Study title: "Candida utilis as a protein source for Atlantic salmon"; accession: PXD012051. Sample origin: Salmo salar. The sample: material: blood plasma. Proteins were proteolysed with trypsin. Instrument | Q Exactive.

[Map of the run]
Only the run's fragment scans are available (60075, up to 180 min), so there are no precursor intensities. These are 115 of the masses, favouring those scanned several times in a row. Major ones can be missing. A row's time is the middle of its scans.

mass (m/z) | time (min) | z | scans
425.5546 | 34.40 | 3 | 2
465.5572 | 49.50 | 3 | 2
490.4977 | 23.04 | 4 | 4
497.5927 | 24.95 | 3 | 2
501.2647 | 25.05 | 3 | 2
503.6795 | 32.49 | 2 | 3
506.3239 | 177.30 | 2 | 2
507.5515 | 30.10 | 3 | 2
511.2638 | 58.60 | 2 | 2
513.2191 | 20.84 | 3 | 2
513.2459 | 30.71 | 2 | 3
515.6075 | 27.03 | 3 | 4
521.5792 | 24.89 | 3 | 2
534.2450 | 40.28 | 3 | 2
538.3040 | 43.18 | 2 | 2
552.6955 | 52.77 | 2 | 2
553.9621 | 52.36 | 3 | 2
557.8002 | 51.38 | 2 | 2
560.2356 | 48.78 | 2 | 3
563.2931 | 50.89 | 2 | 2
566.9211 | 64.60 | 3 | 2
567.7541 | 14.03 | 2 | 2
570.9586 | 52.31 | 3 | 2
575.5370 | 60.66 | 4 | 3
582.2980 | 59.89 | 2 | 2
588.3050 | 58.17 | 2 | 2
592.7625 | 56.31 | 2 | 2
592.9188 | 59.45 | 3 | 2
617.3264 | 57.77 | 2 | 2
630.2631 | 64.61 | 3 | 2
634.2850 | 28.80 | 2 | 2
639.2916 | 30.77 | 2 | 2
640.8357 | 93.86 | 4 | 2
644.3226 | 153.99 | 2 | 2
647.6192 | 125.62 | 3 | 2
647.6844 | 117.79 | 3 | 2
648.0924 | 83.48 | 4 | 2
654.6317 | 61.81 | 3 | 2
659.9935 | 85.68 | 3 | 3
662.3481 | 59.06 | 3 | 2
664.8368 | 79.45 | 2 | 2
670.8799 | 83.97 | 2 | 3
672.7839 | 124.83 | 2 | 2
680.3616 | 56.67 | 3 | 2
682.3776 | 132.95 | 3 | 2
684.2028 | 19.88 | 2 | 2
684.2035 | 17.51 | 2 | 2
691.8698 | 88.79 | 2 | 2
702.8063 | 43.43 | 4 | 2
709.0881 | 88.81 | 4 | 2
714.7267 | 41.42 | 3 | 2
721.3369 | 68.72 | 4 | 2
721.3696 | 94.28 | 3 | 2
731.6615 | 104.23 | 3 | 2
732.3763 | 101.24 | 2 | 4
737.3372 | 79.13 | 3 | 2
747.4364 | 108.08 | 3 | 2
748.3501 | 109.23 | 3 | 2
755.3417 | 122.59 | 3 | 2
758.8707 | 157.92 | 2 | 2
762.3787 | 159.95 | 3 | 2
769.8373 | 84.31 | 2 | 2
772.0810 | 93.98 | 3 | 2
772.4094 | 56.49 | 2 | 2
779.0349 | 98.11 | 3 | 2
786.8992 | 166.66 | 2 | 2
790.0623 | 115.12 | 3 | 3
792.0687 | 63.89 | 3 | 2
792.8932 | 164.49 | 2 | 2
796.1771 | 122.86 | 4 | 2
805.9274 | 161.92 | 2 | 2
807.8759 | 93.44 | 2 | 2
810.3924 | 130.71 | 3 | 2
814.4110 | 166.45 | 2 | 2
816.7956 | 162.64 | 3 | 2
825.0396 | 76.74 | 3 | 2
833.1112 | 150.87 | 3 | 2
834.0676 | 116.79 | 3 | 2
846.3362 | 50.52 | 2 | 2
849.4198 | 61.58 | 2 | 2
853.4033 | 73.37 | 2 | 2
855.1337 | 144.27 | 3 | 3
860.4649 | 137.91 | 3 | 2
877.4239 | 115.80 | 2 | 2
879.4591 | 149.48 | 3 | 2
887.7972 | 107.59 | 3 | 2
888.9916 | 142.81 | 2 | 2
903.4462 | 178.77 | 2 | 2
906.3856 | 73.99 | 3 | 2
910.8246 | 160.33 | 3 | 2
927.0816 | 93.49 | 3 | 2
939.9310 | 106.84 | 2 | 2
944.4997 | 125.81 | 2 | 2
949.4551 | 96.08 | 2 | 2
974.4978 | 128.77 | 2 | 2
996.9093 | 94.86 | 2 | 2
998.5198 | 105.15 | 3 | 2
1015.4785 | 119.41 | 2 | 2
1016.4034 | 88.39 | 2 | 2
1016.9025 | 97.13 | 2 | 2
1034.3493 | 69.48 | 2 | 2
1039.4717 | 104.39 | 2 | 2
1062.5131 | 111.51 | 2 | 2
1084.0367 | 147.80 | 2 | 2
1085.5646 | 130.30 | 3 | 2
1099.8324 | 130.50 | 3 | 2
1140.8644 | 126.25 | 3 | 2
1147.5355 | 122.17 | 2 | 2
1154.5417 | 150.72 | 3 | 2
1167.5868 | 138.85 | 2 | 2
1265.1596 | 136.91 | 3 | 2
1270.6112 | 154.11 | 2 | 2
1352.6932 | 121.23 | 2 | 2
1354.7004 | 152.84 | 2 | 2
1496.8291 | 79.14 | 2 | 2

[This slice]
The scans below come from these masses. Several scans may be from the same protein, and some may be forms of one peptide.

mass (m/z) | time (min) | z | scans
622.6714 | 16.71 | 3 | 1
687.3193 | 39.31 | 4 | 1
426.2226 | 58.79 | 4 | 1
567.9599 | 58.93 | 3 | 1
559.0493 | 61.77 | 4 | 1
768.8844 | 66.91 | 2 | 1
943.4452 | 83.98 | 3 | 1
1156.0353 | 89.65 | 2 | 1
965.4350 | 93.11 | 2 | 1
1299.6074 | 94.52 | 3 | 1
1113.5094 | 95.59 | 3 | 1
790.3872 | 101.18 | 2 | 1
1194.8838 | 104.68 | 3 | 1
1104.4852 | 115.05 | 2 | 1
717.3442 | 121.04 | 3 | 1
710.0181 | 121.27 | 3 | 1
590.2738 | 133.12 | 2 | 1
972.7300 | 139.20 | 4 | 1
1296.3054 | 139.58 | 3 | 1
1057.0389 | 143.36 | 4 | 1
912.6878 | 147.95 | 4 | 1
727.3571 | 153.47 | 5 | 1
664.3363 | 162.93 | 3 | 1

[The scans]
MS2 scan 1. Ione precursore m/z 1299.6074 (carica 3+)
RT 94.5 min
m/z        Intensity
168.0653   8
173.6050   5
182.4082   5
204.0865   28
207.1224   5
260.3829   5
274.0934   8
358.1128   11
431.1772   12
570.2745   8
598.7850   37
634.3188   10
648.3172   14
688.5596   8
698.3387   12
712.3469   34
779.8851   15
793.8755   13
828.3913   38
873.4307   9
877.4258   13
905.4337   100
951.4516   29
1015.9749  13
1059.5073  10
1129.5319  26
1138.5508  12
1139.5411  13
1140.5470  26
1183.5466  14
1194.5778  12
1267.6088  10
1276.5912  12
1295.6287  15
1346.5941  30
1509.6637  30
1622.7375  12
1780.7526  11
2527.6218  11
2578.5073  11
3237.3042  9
Annotation: y(6) (698.3387), y(10) (1183.5466), y(11) (1346.5941), y(12) (1509.6637), y(13) (1622.7375), b(8) (905.4337), b(10) (1139.5411), b(10)^2+ (570.2745), b(11)^2+ (598.7850), b(12) (1295.6287), b(12)^2+ (648.3172), b(13)^2+ (712.3469), b(14)^2+ (793.8755), b(17)^2+ (951.4516), b(22)^2+ (1194.5778), b(15)-H2O^2+ (828.3913), b(21)-NH3^2+ (1129.5319), b(23)-NH3^2+ (1267.6088)
Potential peptides:
#1 ASRPFSMQPHGVQYSVEQSGTLYYNELEESYTAK (fairly confident)

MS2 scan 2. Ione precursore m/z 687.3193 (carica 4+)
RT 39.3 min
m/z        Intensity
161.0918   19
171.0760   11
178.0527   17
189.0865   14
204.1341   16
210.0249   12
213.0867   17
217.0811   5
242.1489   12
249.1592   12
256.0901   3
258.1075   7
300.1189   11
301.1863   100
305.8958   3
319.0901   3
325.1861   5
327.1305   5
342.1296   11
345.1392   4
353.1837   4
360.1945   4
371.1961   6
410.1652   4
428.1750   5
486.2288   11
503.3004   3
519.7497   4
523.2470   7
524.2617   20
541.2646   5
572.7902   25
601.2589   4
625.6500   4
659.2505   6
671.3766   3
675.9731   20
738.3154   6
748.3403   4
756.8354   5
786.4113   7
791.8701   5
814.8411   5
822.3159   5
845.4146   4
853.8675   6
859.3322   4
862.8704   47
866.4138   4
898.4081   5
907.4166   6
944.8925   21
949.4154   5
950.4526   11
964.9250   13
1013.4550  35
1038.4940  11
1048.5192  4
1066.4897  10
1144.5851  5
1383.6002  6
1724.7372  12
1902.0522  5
Annotation: y(2) (204.1341), y(3) (301.1863), y(6) (671.3766), y(7) (786.4113), y(9) (1038.4940), y(9)^2+ (519.7497), y(14)^2+ (791.8701), b(2) (189.0865), y(16)-NH3^2+ (898.4081), b(2)-H2O (171.0760), b(3)-H2O (300.1189), b(5)-H2O (428.1750), b(6)-H2O (541.2646), a(2) (161.0918), GAL internal (242.1489), EGA internal (258.1075), PDE internal (342.1296), SEGA internal (345.1392), DDRV internal (486.2288), PDETTD internal (659.2505)
Potential peptides:
#1 TSEGALYPDETTDAEKHDDRVDPGK (fairly confident)

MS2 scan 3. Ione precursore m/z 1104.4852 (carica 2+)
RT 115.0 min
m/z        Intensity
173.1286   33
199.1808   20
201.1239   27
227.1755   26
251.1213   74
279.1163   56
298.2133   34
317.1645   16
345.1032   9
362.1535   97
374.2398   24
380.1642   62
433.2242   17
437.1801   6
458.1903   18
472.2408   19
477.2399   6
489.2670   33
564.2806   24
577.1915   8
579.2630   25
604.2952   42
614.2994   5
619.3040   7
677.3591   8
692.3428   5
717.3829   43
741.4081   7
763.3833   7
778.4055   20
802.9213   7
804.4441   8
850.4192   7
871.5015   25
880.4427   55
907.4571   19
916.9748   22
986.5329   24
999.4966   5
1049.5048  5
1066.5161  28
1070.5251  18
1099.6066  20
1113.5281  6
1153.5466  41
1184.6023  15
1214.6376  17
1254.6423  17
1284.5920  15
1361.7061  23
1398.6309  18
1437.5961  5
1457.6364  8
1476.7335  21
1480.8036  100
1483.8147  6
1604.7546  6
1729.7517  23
Annotation: y(3) (374.2398), y(4) (489.2670), y(5) (604.2952), y(6) (717.3829), y(7) (880.4427), y(8) (1066.5161), y(9) (1153.5466), y(10) (1284.5920), y(11) (1398.6309), y(14) (1729.7517), b(2) (279.1163), b(3) (380.1642), y(4)-NH3 (472.2408), y(8)-NH3 (1049.5048), b(3)-H2O (362.1535), a(2) (251.1213), TV-CO internal (173.1286), TV internal (201.1239), DDN internal (345.1032), SWY internal (437.1801), LDDN internal (458.1903)
Potential peptides:
#1 MFTVSDENMSWYLDDNIK (confident)

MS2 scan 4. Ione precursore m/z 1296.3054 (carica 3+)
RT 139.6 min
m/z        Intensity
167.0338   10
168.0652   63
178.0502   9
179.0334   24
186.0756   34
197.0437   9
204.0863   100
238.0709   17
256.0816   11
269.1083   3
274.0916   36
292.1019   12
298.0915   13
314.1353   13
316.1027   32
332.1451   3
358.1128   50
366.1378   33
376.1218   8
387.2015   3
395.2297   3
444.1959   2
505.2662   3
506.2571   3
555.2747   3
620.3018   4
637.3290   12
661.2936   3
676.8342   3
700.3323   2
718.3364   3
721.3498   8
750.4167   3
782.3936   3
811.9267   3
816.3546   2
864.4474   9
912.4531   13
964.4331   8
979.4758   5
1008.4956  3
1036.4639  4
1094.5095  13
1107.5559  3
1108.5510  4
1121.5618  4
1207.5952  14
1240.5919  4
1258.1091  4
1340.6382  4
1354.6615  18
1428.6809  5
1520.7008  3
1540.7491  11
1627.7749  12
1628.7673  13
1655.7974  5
Annotation: y(3) (395.2297), y(5) (637.3290), y(6) (750.4167), y(7) (864.4474), y(8) (979.4758), y(9) (1094.5095), y(10) (1207.5952), y(11) (1354.6615), y(12) (1540.7491), y(13) (1627.7749), y(4)-NH3 (506.2571), y(5)-NH3 (620.3018), b(9)-H2O (1107.5559), b(9)-NH3 (1108.5510), b(11)-NH3^2+ (676.8342), b(14)-H2O^2+ (811.9267), b(19)-NH3^2+ (1121.5618), b(21)-NH3^2+ (1258.1091), y(13) isotope (1628.7673)
Potential peptides:
#1 QKNVNKEFHMLATVFDENLSWFLDDNINQFTK via the M+1 peak (leaning)
#2 QKNVNKEFHMLATVFDEN(deam)LSWFLDDNINQFTK (doubtful)
#3 QKN(deam)VNKEFHMLATVFDENLSWFLDDNINQFTK (doubtful)
#4 QKNVN(deam)KEFHMLATVFDENLSWFLDDNINQFTK (doubtful)
A deamidated peptide is hard to tell from a heavier isotope of the unmodified one.

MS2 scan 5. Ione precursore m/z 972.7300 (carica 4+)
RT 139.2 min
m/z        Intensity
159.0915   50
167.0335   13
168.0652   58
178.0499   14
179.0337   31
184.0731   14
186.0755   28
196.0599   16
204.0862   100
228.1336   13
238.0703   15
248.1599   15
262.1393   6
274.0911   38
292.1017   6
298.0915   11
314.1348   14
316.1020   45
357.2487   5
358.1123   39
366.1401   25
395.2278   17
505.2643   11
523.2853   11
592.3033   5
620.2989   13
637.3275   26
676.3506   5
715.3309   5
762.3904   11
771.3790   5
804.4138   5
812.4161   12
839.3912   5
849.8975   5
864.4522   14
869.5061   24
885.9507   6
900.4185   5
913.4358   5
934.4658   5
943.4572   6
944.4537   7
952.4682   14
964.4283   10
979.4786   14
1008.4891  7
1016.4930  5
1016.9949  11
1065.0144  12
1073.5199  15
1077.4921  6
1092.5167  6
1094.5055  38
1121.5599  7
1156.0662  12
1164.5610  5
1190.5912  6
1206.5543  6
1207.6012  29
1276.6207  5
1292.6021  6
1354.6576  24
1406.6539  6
Annotation: y(2) (248.1599), y(3) (395.2278), y(4) (523.2853), y(5) (637.3275), y(7) (864.4522), y(8) (979.4786), y(9) (1094.5055), y(10) (1207.6012), y(11) (1354.6576), b(17)^2+ (1016.4930), b(18)^2+ (1073.5199), b(29)^3+ (1164.5610), y(5)-NH3 (620.2989), b(11)-H2O^2+ (676.3506), b(13)-H2O^2+ (762.3904), b(14)-NH3^2+ (812.4161), b(15)-NH3^2+ (885.9507), b(16)-NH3^2+ (943.4572), b(18)-NH3^2+ (1065.0144), imm(W) (159.0915), b(17)^2+ isotope (1016.9949)
Potential peptides:
#1 QKNVNKEFHMLATVFDENLSWFLDDNINQFTK via the M+2 peak (leaning)

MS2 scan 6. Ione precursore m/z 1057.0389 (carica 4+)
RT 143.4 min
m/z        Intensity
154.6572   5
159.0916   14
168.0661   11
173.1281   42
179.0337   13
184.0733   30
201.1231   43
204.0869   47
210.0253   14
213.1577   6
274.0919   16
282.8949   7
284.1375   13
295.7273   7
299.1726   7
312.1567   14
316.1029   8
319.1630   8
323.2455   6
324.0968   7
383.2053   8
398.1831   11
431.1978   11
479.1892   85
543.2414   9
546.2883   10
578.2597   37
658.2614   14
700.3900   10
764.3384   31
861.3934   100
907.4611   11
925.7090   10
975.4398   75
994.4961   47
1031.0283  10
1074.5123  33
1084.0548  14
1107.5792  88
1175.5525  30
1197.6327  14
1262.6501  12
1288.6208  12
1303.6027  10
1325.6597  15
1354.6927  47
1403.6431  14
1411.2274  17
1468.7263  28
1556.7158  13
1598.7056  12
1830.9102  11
Annotation: -
Potential peptides: no reliable match

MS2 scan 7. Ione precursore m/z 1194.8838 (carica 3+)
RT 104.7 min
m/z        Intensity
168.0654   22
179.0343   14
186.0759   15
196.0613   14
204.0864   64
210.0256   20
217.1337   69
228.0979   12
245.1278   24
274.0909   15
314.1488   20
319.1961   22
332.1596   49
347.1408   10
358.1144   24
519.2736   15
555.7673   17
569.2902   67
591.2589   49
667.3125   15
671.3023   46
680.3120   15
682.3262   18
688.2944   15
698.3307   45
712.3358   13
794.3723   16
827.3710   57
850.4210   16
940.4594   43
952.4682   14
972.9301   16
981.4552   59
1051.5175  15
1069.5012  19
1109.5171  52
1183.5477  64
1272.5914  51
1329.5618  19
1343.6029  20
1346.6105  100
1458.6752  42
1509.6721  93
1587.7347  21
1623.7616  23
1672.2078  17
Against scan 1, the neutral mass is about 314.17 Da lighter. The peaks in common include that scan's y(6), y(10), y(11) and y(12). Moved by the same mass, divided by the ion's charge: scan 1's b(8) to 591.2589 (b(5) here), b(12) to 981.4552 (b(9) here), b(17)^2+ to 794.3723 (b(14)^2+ here).
Annotation: y(3) (319.1961), y(5) (569.2902), y(6) (698.3307), y(7) (827.3710), y(8) (940.4594), y(9) (1069.5012), y(10) (1183.5477), y(11) (1346.6105), y(12) (1509.6721), b(2) (245.1278), b(3) (332.1596), b(5) (591.2589), b(9) (981.4552), b(10) (1109.5171), b(11) (1272.5914), b(12)^2+ (680.3120), b(13) (1458.6752), b(14) (1587.7347), b(14)^2+ (794.3723), y(11)-NH3 (1329.5618), b(3)-H2O (314.1488), b(12)-H2O^2+ (671.3023), a(2) (217.1337), PHGVQY internal (682.3262)
Potential peptides:
#1 PFSMQPHGVQYSVEQSGTLYYNELEESYTAK (confident)

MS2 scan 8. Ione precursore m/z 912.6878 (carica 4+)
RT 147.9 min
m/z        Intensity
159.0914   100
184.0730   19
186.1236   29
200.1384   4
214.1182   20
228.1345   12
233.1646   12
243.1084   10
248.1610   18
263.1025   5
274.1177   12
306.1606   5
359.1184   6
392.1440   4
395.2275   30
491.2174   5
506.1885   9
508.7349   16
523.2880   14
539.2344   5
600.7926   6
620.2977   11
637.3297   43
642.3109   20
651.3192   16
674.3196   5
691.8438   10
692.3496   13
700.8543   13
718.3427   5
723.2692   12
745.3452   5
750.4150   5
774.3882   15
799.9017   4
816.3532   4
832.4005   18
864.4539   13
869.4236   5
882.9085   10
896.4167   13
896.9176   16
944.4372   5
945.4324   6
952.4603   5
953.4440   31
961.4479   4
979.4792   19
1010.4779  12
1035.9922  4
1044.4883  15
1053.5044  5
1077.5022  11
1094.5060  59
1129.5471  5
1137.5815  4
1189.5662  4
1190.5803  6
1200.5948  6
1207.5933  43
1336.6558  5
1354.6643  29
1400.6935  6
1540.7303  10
Annotation: y(2) (248.1610), y(3) (395.2275), y(4) (523.2880), y(5) (637.3297), y(6) (750.4150), y(7) (864.4539), y(8) (979.4792), y(9) (1094.5060), y(10) (1207.5933), y(11) (1354.6643), y(12) (1540.7303), b(2) (214.1182), b(7) (869.4236), b(8)^2+ (508.7349), b(9) (1129.5471), b(10) (1200.5948), b(10)^2+ (600.7926), b(11)^2+ (651.3192), b(12) (1400.6935), b(12)^2+ (700.8543), b(13)^2+ (774.3882), b(15)^2+ (896.4167), b(16)^2+ (953.4440), b(18)^2+ (1053.5044), y(5)-NH3 (620.2977), y(10)-NH3 (1190.5803), y(11)-H2O (1336.6558), b(8)-CH4SO (952.4603), b(11)-H2O^2+ (642.3109), b(12)-H2O^2+ (691.8438), b(12)-NH3^2+ (692.3496), b(16)-H2O^2+ (944.4372), b(18)-H2O^2+ (1044.4883), a(2) (186.1236), NL-CO internal (200.1384), NL internal (228.1345), NQ internal (243.1084), FD internal (263.1025), SW internal (274.1177), DEN internal (359.1184), FDE internal (392.1440), FDEN internal (506.1885), imm(W) (159.0914), b(15)^2+ isotope (896.9176)
Potential peptides:
#1 NVNKEFHM(ox)LATVFDENLSWFLDDNINQFTK via the M+2 peak (fairly confident)

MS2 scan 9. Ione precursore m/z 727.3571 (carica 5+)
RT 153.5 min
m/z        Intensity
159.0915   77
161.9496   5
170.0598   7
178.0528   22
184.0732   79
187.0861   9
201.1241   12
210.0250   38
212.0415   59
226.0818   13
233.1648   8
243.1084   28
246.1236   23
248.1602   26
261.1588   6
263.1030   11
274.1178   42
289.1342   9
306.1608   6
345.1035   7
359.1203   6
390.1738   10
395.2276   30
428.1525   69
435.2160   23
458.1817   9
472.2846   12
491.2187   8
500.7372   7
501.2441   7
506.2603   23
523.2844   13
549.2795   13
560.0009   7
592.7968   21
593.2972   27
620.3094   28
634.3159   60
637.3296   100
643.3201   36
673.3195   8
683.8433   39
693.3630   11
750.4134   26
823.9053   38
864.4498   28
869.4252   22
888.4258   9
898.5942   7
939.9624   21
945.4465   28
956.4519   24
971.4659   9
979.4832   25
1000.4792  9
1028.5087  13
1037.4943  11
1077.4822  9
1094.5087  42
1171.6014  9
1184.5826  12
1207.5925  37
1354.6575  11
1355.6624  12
Annotation: y(2) (248.1602), y(3) (395.2276), y(4) (523.2844), y(5) (637.3296), y(6) (750.4134), y(7) (864.4498), y(8) (979.4832), y(9) (1094.5087), y(10) (1207.5925), y(11) (1354.6575), b(7) (869.4252), b(7)^2+ (435.2160), b(8)^2+ (500.7372), b(10) (1184.5826), b(10)^2+ (592.7968), b(11)^2+ (643.3201), b(14)^2+ (823.9053), b(15)^2+ (888.4258), b(16)^2+ (945.4465), y(4)-NH3 (506.2603), y(9)-NH3 (1077.4822), b(11)-H2O^2+ (634.3159), b(12)-H2O^2+ (683.8433), TV internal (201.1241), FL-CO internal (233.1648), NQ internal (243.1084), SW-CO internal (246.1236), FL internal (261.1588), FD internal (263.1030), SW internal (274.1178), DDN internal (345.1035), DEN internal (359.1203), NQF internal (390.1738), NLSW internal (501.2441), imm(W) (159.0915), b(10)^2+ isotope (593.2972), y(11) isotope (1355.6624)
Potential peptides:
#1 NVNKEFHMLATVFDENLSWFLDDNINQFTK via the M+3 peak (confident)

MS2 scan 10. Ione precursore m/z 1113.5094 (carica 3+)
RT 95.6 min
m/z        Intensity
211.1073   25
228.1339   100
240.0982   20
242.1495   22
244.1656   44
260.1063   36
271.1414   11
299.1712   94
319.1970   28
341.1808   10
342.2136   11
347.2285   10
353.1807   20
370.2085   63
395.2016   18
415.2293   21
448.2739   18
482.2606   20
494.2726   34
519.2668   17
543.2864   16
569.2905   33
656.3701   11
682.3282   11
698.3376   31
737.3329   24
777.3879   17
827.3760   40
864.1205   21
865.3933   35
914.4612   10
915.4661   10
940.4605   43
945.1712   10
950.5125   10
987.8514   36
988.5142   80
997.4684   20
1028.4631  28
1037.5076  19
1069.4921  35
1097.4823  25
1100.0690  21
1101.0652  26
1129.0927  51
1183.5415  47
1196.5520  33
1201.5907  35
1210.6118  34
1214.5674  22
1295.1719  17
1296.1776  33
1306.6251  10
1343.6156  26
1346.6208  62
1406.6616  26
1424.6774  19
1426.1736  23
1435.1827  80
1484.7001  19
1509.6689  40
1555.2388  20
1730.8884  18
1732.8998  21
Compared with scan 7, this peptide measures about 244.12 Da lighter. The peaks in common include scan 7's y(5), y(6), y(7), y(8), y(9), y(10), y(11) and y(12). Moved by the same mass: scan 7's b(9) to 737.3329 (b(7) here), b(10) to 865.3933 (b(8) here), b(11) to 1028.4631 (b(9) here), b(13) to 1214.5674 (b(11) here), b(14) to 1343.6156 (b(12) here).
Annotation: y(3) (319.1970), y(4) (482.2606), y(5) (569.2905), y(6) (698.3376), y(7) (827.3760), y(8) (940.4605), y(9) (1069.4921), y(10) (1183.5415), y(11) (1346.6208), y(12) (1509.6689), b(7) (737.3329), b(8) (865.3933), b(9) (1028.4631), b(11) (1214.5674), b(12) (1343.6156), b(10)-H2O (1097.4823), b(11)-H2O (1196.5520), PHGVQ internal (519.2668), PHGVQY internal (682.3282)
Potential peptides:
#1 SMQPHGVQYSVEQSGTLYYNELEESYTAK (confident)

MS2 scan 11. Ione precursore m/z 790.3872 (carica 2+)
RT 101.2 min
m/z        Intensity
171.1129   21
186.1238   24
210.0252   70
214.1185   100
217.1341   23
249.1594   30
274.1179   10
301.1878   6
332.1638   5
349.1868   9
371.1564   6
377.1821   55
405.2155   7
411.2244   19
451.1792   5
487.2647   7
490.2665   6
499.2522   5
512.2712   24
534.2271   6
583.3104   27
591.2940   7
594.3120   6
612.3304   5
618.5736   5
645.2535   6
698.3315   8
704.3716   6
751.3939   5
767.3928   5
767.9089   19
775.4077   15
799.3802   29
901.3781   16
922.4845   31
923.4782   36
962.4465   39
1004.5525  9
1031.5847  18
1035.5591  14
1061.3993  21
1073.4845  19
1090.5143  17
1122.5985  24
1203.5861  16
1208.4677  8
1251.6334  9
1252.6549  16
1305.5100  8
Annotation: y(3) (411.2244), y(4) (512.2712), y(5) (583.3104), y(6) (698.3315), y(7) (799.3802), y(8) (962.4465), y(9) (1090.5143), y(10) (1203.5861), b(2) (214.1185), b(3) (377.1821), b(4) (490.2665), y(9)-NH3 (1073.4845), a(2) (186.1238), a(3) (349.1868), YLQ internal (405.2155), YTDA internal (451.1792)
Potential peptides:
#1 (carb)-AVYLQYTDATYTK (fairly confident)

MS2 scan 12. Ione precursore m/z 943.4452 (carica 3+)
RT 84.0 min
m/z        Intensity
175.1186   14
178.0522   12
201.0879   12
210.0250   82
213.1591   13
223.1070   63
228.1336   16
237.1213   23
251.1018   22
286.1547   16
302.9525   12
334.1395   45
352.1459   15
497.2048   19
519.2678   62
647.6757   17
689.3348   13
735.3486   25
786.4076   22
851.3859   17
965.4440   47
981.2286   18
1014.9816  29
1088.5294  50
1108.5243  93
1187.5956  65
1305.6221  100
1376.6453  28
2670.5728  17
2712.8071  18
Annotation: y(1) (175.1186), y(4) (519.2678), y(6) (735.3486), y(11) (1305.6221), y(12) (1376.6453), y(17)^2+ (965.4440), y(18)^2+ (1014.9816), b(2) (251.1018), b(3) (352.1459), b(3)-H2O (334.1395), b(4)-H2O (497.2048), a(2) (223.1070), VL internal (213.1591), VW internal (286.1547)
Potential peptides:
#1 SYTYVWVLSDTHAPTKEDTN(deam)C(cam)LAR (fairly confident)

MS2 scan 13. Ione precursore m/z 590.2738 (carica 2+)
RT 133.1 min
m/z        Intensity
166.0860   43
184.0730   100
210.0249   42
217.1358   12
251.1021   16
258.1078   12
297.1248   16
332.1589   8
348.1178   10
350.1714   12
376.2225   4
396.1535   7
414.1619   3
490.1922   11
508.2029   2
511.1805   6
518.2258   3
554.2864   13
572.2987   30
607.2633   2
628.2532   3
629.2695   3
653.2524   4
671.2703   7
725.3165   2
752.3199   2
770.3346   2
Annotation: y(1) (166.0860), y(2) (297.1248), b(3) (258.1078), b(5) (508.2029), b(6) (671.2703), b(7) (770.3346), b(5)-H2O (490.1922), b(6)-H2O (653.2524), b(7)-H2O (752.3199), SYV-H2O internal (332.1589), SYV internal (350.1714), YVL internal (376.2225), YSY-H2O internal (396.1535), YSY internal (414.1619)
Potential peptides:
#1 AADYSYVLMF (confident)

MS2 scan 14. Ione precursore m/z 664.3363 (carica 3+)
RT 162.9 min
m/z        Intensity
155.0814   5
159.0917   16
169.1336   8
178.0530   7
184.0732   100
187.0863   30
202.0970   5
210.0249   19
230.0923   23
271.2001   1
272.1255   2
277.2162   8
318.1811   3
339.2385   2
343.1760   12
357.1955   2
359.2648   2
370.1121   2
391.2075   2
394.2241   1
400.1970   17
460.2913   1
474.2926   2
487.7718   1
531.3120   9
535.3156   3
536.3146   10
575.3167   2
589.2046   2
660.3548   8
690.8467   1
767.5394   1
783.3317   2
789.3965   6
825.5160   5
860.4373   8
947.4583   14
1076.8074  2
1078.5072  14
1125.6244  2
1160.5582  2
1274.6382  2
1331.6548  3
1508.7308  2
Annotation: y(3) (359.2648), y(4) (474.2926), y(5) (531.3120), y(7) (789.3965), y(8) (860.4373), y(9) (947.4583), y(10) (1078.5072), y(12) (1274.6382), b(1) (230.0923), b(2) (343.1760), b(3) (400.1970), b(5) (660.3548), b(12) (1331.6548), y(11)-NH3 (1160.5582), a(1) (202.0970), GDV internal (272.1255), LGF internal (318.1811), imm(W) (159.0917)
Potential peptides:
#1 (carb)-WLGFLGPVMSAEEGDVIK (fairly confident)

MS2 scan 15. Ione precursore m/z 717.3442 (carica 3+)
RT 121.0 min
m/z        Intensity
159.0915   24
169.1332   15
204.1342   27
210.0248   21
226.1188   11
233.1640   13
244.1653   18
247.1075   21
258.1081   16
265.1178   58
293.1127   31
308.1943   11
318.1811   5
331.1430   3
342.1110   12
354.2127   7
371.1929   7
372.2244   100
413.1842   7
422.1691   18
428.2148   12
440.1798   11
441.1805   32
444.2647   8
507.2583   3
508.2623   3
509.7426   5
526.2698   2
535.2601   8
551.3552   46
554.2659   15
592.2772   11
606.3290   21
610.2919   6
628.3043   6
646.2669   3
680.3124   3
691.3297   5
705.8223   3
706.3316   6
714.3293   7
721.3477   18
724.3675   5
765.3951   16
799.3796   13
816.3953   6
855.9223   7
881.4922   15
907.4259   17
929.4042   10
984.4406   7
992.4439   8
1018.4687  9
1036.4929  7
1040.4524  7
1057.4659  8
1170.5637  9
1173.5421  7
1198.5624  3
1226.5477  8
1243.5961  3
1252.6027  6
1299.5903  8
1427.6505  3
Annotation: -
Potential peptides: not identified

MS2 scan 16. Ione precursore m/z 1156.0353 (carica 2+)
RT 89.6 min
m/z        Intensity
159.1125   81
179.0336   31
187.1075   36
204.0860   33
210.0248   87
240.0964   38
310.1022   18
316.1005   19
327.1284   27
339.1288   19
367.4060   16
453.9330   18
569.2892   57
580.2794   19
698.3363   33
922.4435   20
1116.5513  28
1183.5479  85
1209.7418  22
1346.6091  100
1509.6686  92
Relative to scan 10, the neutral mass is about 1027.45 Da lighter. The peaks in common include that scan's y(5), y(6), y(10), y(11) and y(12).
Annotation: y(5) (569.2892), y(6) (698.3363), y(10) (1183.5479), y(11) (1346.6091), y(12) (1509.6686), b(2) (187.1075), y(8)-H2O (922.4435), a(2) (159.1125)
Potential peptides:
#1 SVEQSGTLYYNELEESYTAK (fairly confident)

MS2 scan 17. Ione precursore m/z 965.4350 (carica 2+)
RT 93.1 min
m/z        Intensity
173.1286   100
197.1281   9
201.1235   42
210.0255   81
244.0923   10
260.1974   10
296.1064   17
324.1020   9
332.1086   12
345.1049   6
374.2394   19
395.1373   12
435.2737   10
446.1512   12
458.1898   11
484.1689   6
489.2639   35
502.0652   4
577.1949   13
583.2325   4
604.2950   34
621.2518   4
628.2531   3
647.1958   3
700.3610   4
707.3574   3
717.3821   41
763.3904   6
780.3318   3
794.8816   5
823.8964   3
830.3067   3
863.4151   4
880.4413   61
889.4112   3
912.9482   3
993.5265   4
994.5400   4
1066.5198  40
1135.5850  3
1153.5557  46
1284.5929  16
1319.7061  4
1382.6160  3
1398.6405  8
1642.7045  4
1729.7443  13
Against scan 3, the neutral mass is about 278.10 Da lighter. Shared peaks include scan 3's y(5), y(6), y(7), y(8), y(9), y(10), y(11) and y(14).
Annotation: y(2) (260.1974), y(3) (374.2394), y(4) (489.2639), y(5) (604.2950), y(6) (717.3821), y(7) (880.4413), y(8) (1066.5198), y(9) (1153.5557), y(10) (1284.5929), y(11) (1398.6405), y(13) (1642.7045), y(14) (1729.7443), b(2) (201.1235), y(7)-NH3 (863.4151), b(6)-H2O (628.2531), a(2) (173.1286), EN internal (244.0923), SDE internal (332.1086), DDN internal (345.1049), SDEN internal (446.1512), LDDN internal (458.1898)
Potential peptides:
#1 TVSDENMSWYLDDNIK (confident)

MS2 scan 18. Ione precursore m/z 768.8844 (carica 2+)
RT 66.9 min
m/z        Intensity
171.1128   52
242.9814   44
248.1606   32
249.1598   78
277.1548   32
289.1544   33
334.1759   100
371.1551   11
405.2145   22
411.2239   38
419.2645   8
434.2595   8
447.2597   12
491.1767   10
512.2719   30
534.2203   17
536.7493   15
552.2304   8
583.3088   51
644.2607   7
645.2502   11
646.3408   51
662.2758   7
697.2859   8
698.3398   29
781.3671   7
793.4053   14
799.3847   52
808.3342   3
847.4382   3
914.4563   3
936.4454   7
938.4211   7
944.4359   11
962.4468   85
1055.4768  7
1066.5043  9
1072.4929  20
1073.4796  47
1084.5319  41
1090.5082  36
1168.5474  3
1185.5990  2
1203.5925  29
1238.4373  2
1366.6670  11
Against scan 11, this peptide measures about 43.01 Da lighter. The peaks in common include scan 11's y(3), y(4), y(5), y(6), y(7), y(8), y(9) and y(10). Shifted by that mass: scan 11's b(2) to 171.1128, b(3) to 334.1759, b(4) to 447.2597.
Annotation: y(2) (248.1606), y(3) (411.2239), y(4) (512.2719), y(5) (583.3088), y(6) (698.3398), y(7) (799.3847), y(8) (962.4468), y(9) (1090.5082), y(10) (1203.5925), b(2) (171.1128), b(3) (334.1759), b(4) (447.2597), y(7)-H2O (781.3671), y(8)-H2O (944.4359), y(9)-H2O (1072.4929), y(9)-NH3 (1073.4796), y(9)-H2O^2+ (536.7493), b(8)-H2O (936.4454), a(4) (419.2645), YL-CO internal (249.1598), YL internal (277.1548), YLQ internal (405.2145)
Potential peptides:
#1 AVYLQYTDATYTK (confident)

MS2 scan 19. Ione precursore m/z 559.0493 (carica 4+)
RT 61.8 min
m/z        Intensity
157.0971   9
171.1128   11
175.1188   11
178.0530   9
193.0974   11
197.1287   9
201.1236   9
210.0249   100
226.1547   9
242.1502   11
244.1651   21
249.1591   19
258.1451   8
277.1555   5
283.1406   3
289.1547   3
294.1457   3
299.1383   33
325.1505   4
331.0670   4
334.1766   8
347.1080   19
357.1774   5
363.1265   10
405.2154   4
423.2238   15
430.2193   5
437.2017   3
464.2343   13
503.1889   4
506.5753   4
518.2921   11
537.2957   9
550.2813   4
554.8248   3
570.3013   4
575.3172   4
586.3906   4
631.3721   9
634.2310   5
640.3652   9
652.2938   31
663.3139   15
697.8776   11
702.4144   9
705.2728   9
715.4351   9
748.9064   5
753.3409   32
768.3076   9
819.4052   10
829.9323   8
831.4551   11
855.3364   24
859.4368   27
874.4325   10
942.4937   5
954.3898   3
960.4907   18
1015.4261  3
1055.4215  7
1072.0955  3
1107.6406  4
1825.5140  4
Relative to scan 18, this peptide measures about 696.41 Da heavier. The peaks in common include that scan's b(2) and b(3). Shifted by that mass: scan 18's y(3) to 1107.6406 (y(9) here).
Annotation: y(2) (244.1651), y(5) (586.3906), y(6) (715.4351), y(9) (1107.6406), y(11)^2+ (640.3652), y(12)^2+ (697.8776), y(14)^2+ (829.9323), b(2) (171.1128), b(3) (334.1766), b(5) (575.3172), y(2)-H2O (226.1547)
Potential peptides:
#1 AVYLQYTDATYTKEITKPK (fairly confident)

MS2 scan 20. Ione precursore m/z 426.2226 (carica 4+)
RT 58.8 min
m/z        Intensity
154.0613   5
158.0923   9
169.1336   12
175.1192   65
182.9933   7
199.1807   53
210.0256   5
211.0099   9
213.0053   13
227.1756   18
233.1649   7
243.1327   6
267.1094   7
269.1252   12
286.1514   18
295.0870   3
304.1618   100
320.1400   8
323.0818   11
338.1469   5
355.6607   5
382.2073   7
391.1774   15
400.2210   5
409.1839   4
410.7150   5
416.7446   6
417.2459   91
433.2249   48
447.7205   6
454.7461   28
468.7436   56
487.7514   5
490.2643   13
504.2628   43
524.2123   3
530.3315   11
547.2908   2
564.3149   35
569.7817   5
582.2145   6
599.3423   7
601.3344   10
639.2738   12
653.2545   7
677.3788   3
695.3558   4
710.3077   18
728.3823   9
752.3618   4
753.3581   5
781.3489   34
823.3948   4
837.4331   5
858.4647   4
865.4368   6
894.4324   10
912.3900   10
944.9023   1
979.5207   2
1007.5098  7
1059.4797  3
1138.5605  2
Annotation: y(1) (175.1192), y(2) (304.1618), y(3) (417.2459), y(4) (564.3149), y(5) (695.3558), y(7) (837.4331), y(8)^2+ (487.7514), b(2) (227.1756), b(5) (599.3423), b(6) (728.3823), b(7) (865.4368), b(7)^2+ (433.2249), b(8)^2+ (468.7436), b(9) (1007.5098), b(9)^2+ (504.2628), b(10) (1138.5605), b(10)^2+ (569.7817), y(1)-NH3 (158.0923), y(2)-H2O (286.1514), y(3)-NH3 (400.2210), y(4)-NH3 (547.2908), b(3)-H2O^2+ (169.1336), a(2) (199.1807), a(9) (979.5207), LE internal (243.1327), EH internal (267.1094), EHA internal (338.1469), EHAA internal (409.1839)
Potential peptides:
#1 LLKEDEHAAMFLER (confident)

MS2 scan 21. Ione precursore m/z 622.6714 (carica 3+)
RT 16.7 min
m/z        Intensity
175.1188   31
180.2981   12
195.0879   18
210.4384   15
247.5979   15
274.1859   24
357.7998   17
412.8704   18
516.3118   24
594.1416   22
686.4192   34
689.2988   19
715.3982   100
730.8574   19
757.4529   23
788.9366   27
Annotation: y(1) (175.1188), y(2) (274.1859), y(13)^2+ (715.3982), y(14)^2+ (788.9366)
Potential peptides:
#1 KC(cam)FPAVHKPRPSGEVR via the M+1 peak (fairly confident)

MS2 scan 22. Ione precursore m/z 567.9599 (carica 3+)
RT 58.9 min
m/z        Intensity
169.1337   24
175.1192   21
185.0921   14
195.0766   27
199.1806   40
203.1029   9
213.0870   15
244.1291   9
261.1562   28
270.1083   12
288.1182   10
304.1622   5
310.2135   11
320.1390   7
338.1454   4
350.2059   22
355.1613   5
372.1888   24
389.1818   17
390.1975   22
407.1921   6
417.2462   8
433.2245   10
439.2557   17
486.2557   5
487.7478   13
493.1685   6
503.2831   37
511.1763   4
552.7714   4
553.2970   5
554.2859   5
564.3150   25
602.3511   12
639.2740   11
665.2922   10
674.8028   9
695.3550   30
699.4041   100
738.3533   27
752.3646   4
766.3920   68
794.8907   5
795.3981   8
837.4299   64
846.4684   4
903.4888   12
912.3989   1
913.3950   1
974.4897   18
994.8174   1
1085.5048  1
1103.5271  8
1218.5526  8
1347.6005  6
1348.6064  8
Same neutral mass as scan 20, at another charge and at about the same time. The peaks in common include scan 20's b(7)^2+, y(1), y(2), y(3), y(4), y(5), y(7) and y(8)^2+.
Annotation: y(1) (175.1192), y(2) (304.1622), y(3) (417.2462), y(4) (564.3150), y(5) (695.3550), y(6) (766.3920), y(7) (837.4299), y(8) (974.4897), y(8)^2+ (487.7478), y(9) (1103.5271), y(10) (1218.5526), y(11) (1347.6005), y(12)^2+ (738.3533), y(13)^2+ (794.8907), b(7)^2+ (433.2245), y(11)-H2O^2+ (665.2922), b(3)-H2O^2+ (169.1337), a(2) (199.1806), EHA internal (338.1454), LKED internal (486.2557), EDEH internal (511.1763), y(13)^2+ isotope (795.3981), y(11) isotope (1348.6064)
Potential peptides:
#1 LLKEDEHAAMFLER (confident)
Another precursor seems to contribute: ETGFPVIENK (2+, m/z 567.29): y(2) (261.1562), b(3) (288.1182), y(3) (390.1975), y(4) (503.2831), y(5) (602.3511), y(6) (699.4041), y(7) (846.4684), y(8) (903.4888)

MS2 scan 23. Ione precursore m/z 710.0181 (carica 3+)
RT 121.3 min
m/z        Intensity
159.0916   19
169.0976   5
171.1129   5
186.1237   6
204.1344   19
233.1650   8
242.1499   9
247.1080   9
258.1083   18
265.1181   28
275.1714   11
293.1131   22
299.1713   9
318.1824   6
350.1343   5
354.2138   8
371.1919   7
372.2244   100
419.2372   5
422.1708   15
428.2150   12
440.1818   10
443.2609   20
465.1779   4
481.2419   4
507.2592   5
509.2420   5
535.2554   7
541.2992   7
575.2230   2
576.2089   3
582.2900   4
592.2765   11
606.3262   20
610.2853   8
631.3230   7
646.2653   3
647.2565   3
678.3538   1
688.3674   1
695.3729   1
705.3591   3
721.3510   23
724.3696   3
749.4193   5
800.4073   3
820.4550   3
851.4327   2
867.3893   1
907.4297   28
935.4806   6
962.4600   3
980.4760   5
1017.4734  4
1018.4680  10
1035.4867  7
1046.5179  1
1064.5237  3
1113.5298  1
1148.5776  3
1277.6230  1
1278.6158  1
Annotation: y(2) (204.1344), y(3) (275.1714), y(4) (372.2244), y(5) (443.2609), y(6) (606.3262), y(7) (721.3510), y(8) (907.4297), y(9) (1035.4867), y(10) (1148.5776), y(11) (1277.6230), b(2) (293.1131), b(3) (440.1818), b(5) (610.2853), b(7) (851.4327), b(8) (980.4760), y(2)-H2O (186.1237), y(4)-H2O (354.2138), y(9)-H2O (1017.4734), y(9)-NH3 (1018.4680), y(9)-H2O^2+ (509.2420), b(3)-H2O (422.1708), b(4)-H2O (535.2554), b(5)-H2O (592.2765), b(6)-H2O (705.3591), b(8)-H2O (962.4600), a(2) (265.1181), a(5) (582.2900), p^2+ (1064.5237), AP internal (169.0976), IG internal (171.1129), IQ internal (242.1499), QE internal (258.1083), GIQ internal (299.1713), FIG internal (318.1824), DYA internal (350.1343), IQE internal (371.1919), GIQE internal (428.2150), WDY internal (465.1779), YFIG internal (481.2419), imm(W) (159.0916), y(11) isotope (1278.6158)
Potential peptides:
#1 EYFIGIQEIQWDYAPAGK (confident)

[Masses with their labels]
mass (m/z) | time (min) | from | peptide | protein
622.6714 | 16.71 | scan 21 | KC(cam)FPAVHKPRPSGEVR via the M+1 peak | ferroxidase (A0A1S3KL83)
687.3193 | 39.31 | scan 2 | TSEGALYPDETTDAEKHDDRVDPGK | ferroxidase (A0A1S3KL83)
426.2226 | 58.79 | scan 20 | LLKEDEHAAMFLER | ferroxidase (A0A1S3KL83)
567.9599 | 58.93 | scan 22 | LLKEDEHAAMFLER | ferroxidase (A0A1S3KL83)
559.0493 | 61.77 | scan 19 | AVYLQYTDATYTKEITKPK | ferroxidase (A0A1S3KL83)
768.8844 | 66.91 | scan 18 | AVYLQYTDATYTK | ferroxidase (A0A1S3KL83)
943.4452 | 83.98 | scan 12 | SYTYVWVLSDTHAPTKEDTN(deam)C(cam)LAR | ferroxidase (A0A1S3KL83)
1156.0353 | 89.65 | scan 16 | SVEQSGTLYYNELEESYTAK | ferroxidase (A0A1S3KL83)
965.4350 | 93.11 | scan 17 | TVSDENMSWYLDDNIK | ferroxidase (A0A1S3KL83)
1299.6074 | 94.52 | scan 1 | ASRPFSMQPHGVQYSVEQSGTLYYNELEESYTAK | ferroxidase (A0A1S3KL83)
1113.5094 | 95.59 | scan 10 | SMQPHGVQYSVEQSGTLYYNELEESYTAK | ferroxidase (A0A1S3KL83)
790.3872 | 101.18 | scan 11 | (carb)-AVYLQYTDATYTK | ferroxidase (A0A1S3KL83)
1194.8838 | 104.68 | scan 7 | PFSMQPHGVQYSVEQSGTLYYNELEESYTAK | ferroxidase (A0A1S3KL83)
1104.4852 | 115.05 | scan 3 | MFTVSDENMSWYLDDNIK | ferroxidase (A0A1S3KL83)
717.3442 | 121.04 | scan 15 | unknown | -
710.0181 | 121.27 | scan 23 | EYFIGIQEIQWDYAPAGK | ferroxidase (A0A1S3KL83)
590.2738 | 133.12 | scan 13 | AADYSYVLMF | ferroxidase (A0A1S3KL83)
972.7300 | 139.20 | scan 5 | QKNVNKEFHMLATVFDENLSWFLDDNINQFTK via the M+2 peak (uncertain) | ferroxidase (A0A1S3KL83), if the peptide is right
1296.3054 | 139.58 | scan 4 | QKNVNKEFHMLATVFDENLSWFLDDNINQFTK via the M+1 peak (uncertain) | ferroxidase (A0A1S3KL83)
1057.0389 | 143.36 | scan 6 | unknown | -
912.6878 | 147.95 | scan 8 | NVNKEFHM(ox)LATVFDENLSWFLDDNINQFTK via the M+2 peak | ferroxidase (A0A1S3KL83)
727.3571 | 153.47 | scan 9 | NVNKEFHMLATVFDENLSWFLDDNINQFTK via the M+3 peak | ferroxidase (A0A1S3KL83)
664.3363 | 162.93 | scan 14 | (carb)-WLGFLGPVMSAEEGDVIK | ferroxidase (A0A1S3KL83)

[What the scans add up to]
- Scans 1, 2, 3, 4, 7, 8, 9, 10, 11, 12, 13, 14, 16, 17, 18, 19, 20, 21, 22 and 23: 17 peptides of ferroxidase (cp, A0A1S3KL83). These scans cover residues 24-41, 48-61, 73-109, 132-180, 215-240, 400-415, 511-544 and 625-656 of its 1122 residues. Scan 5 may belong here too.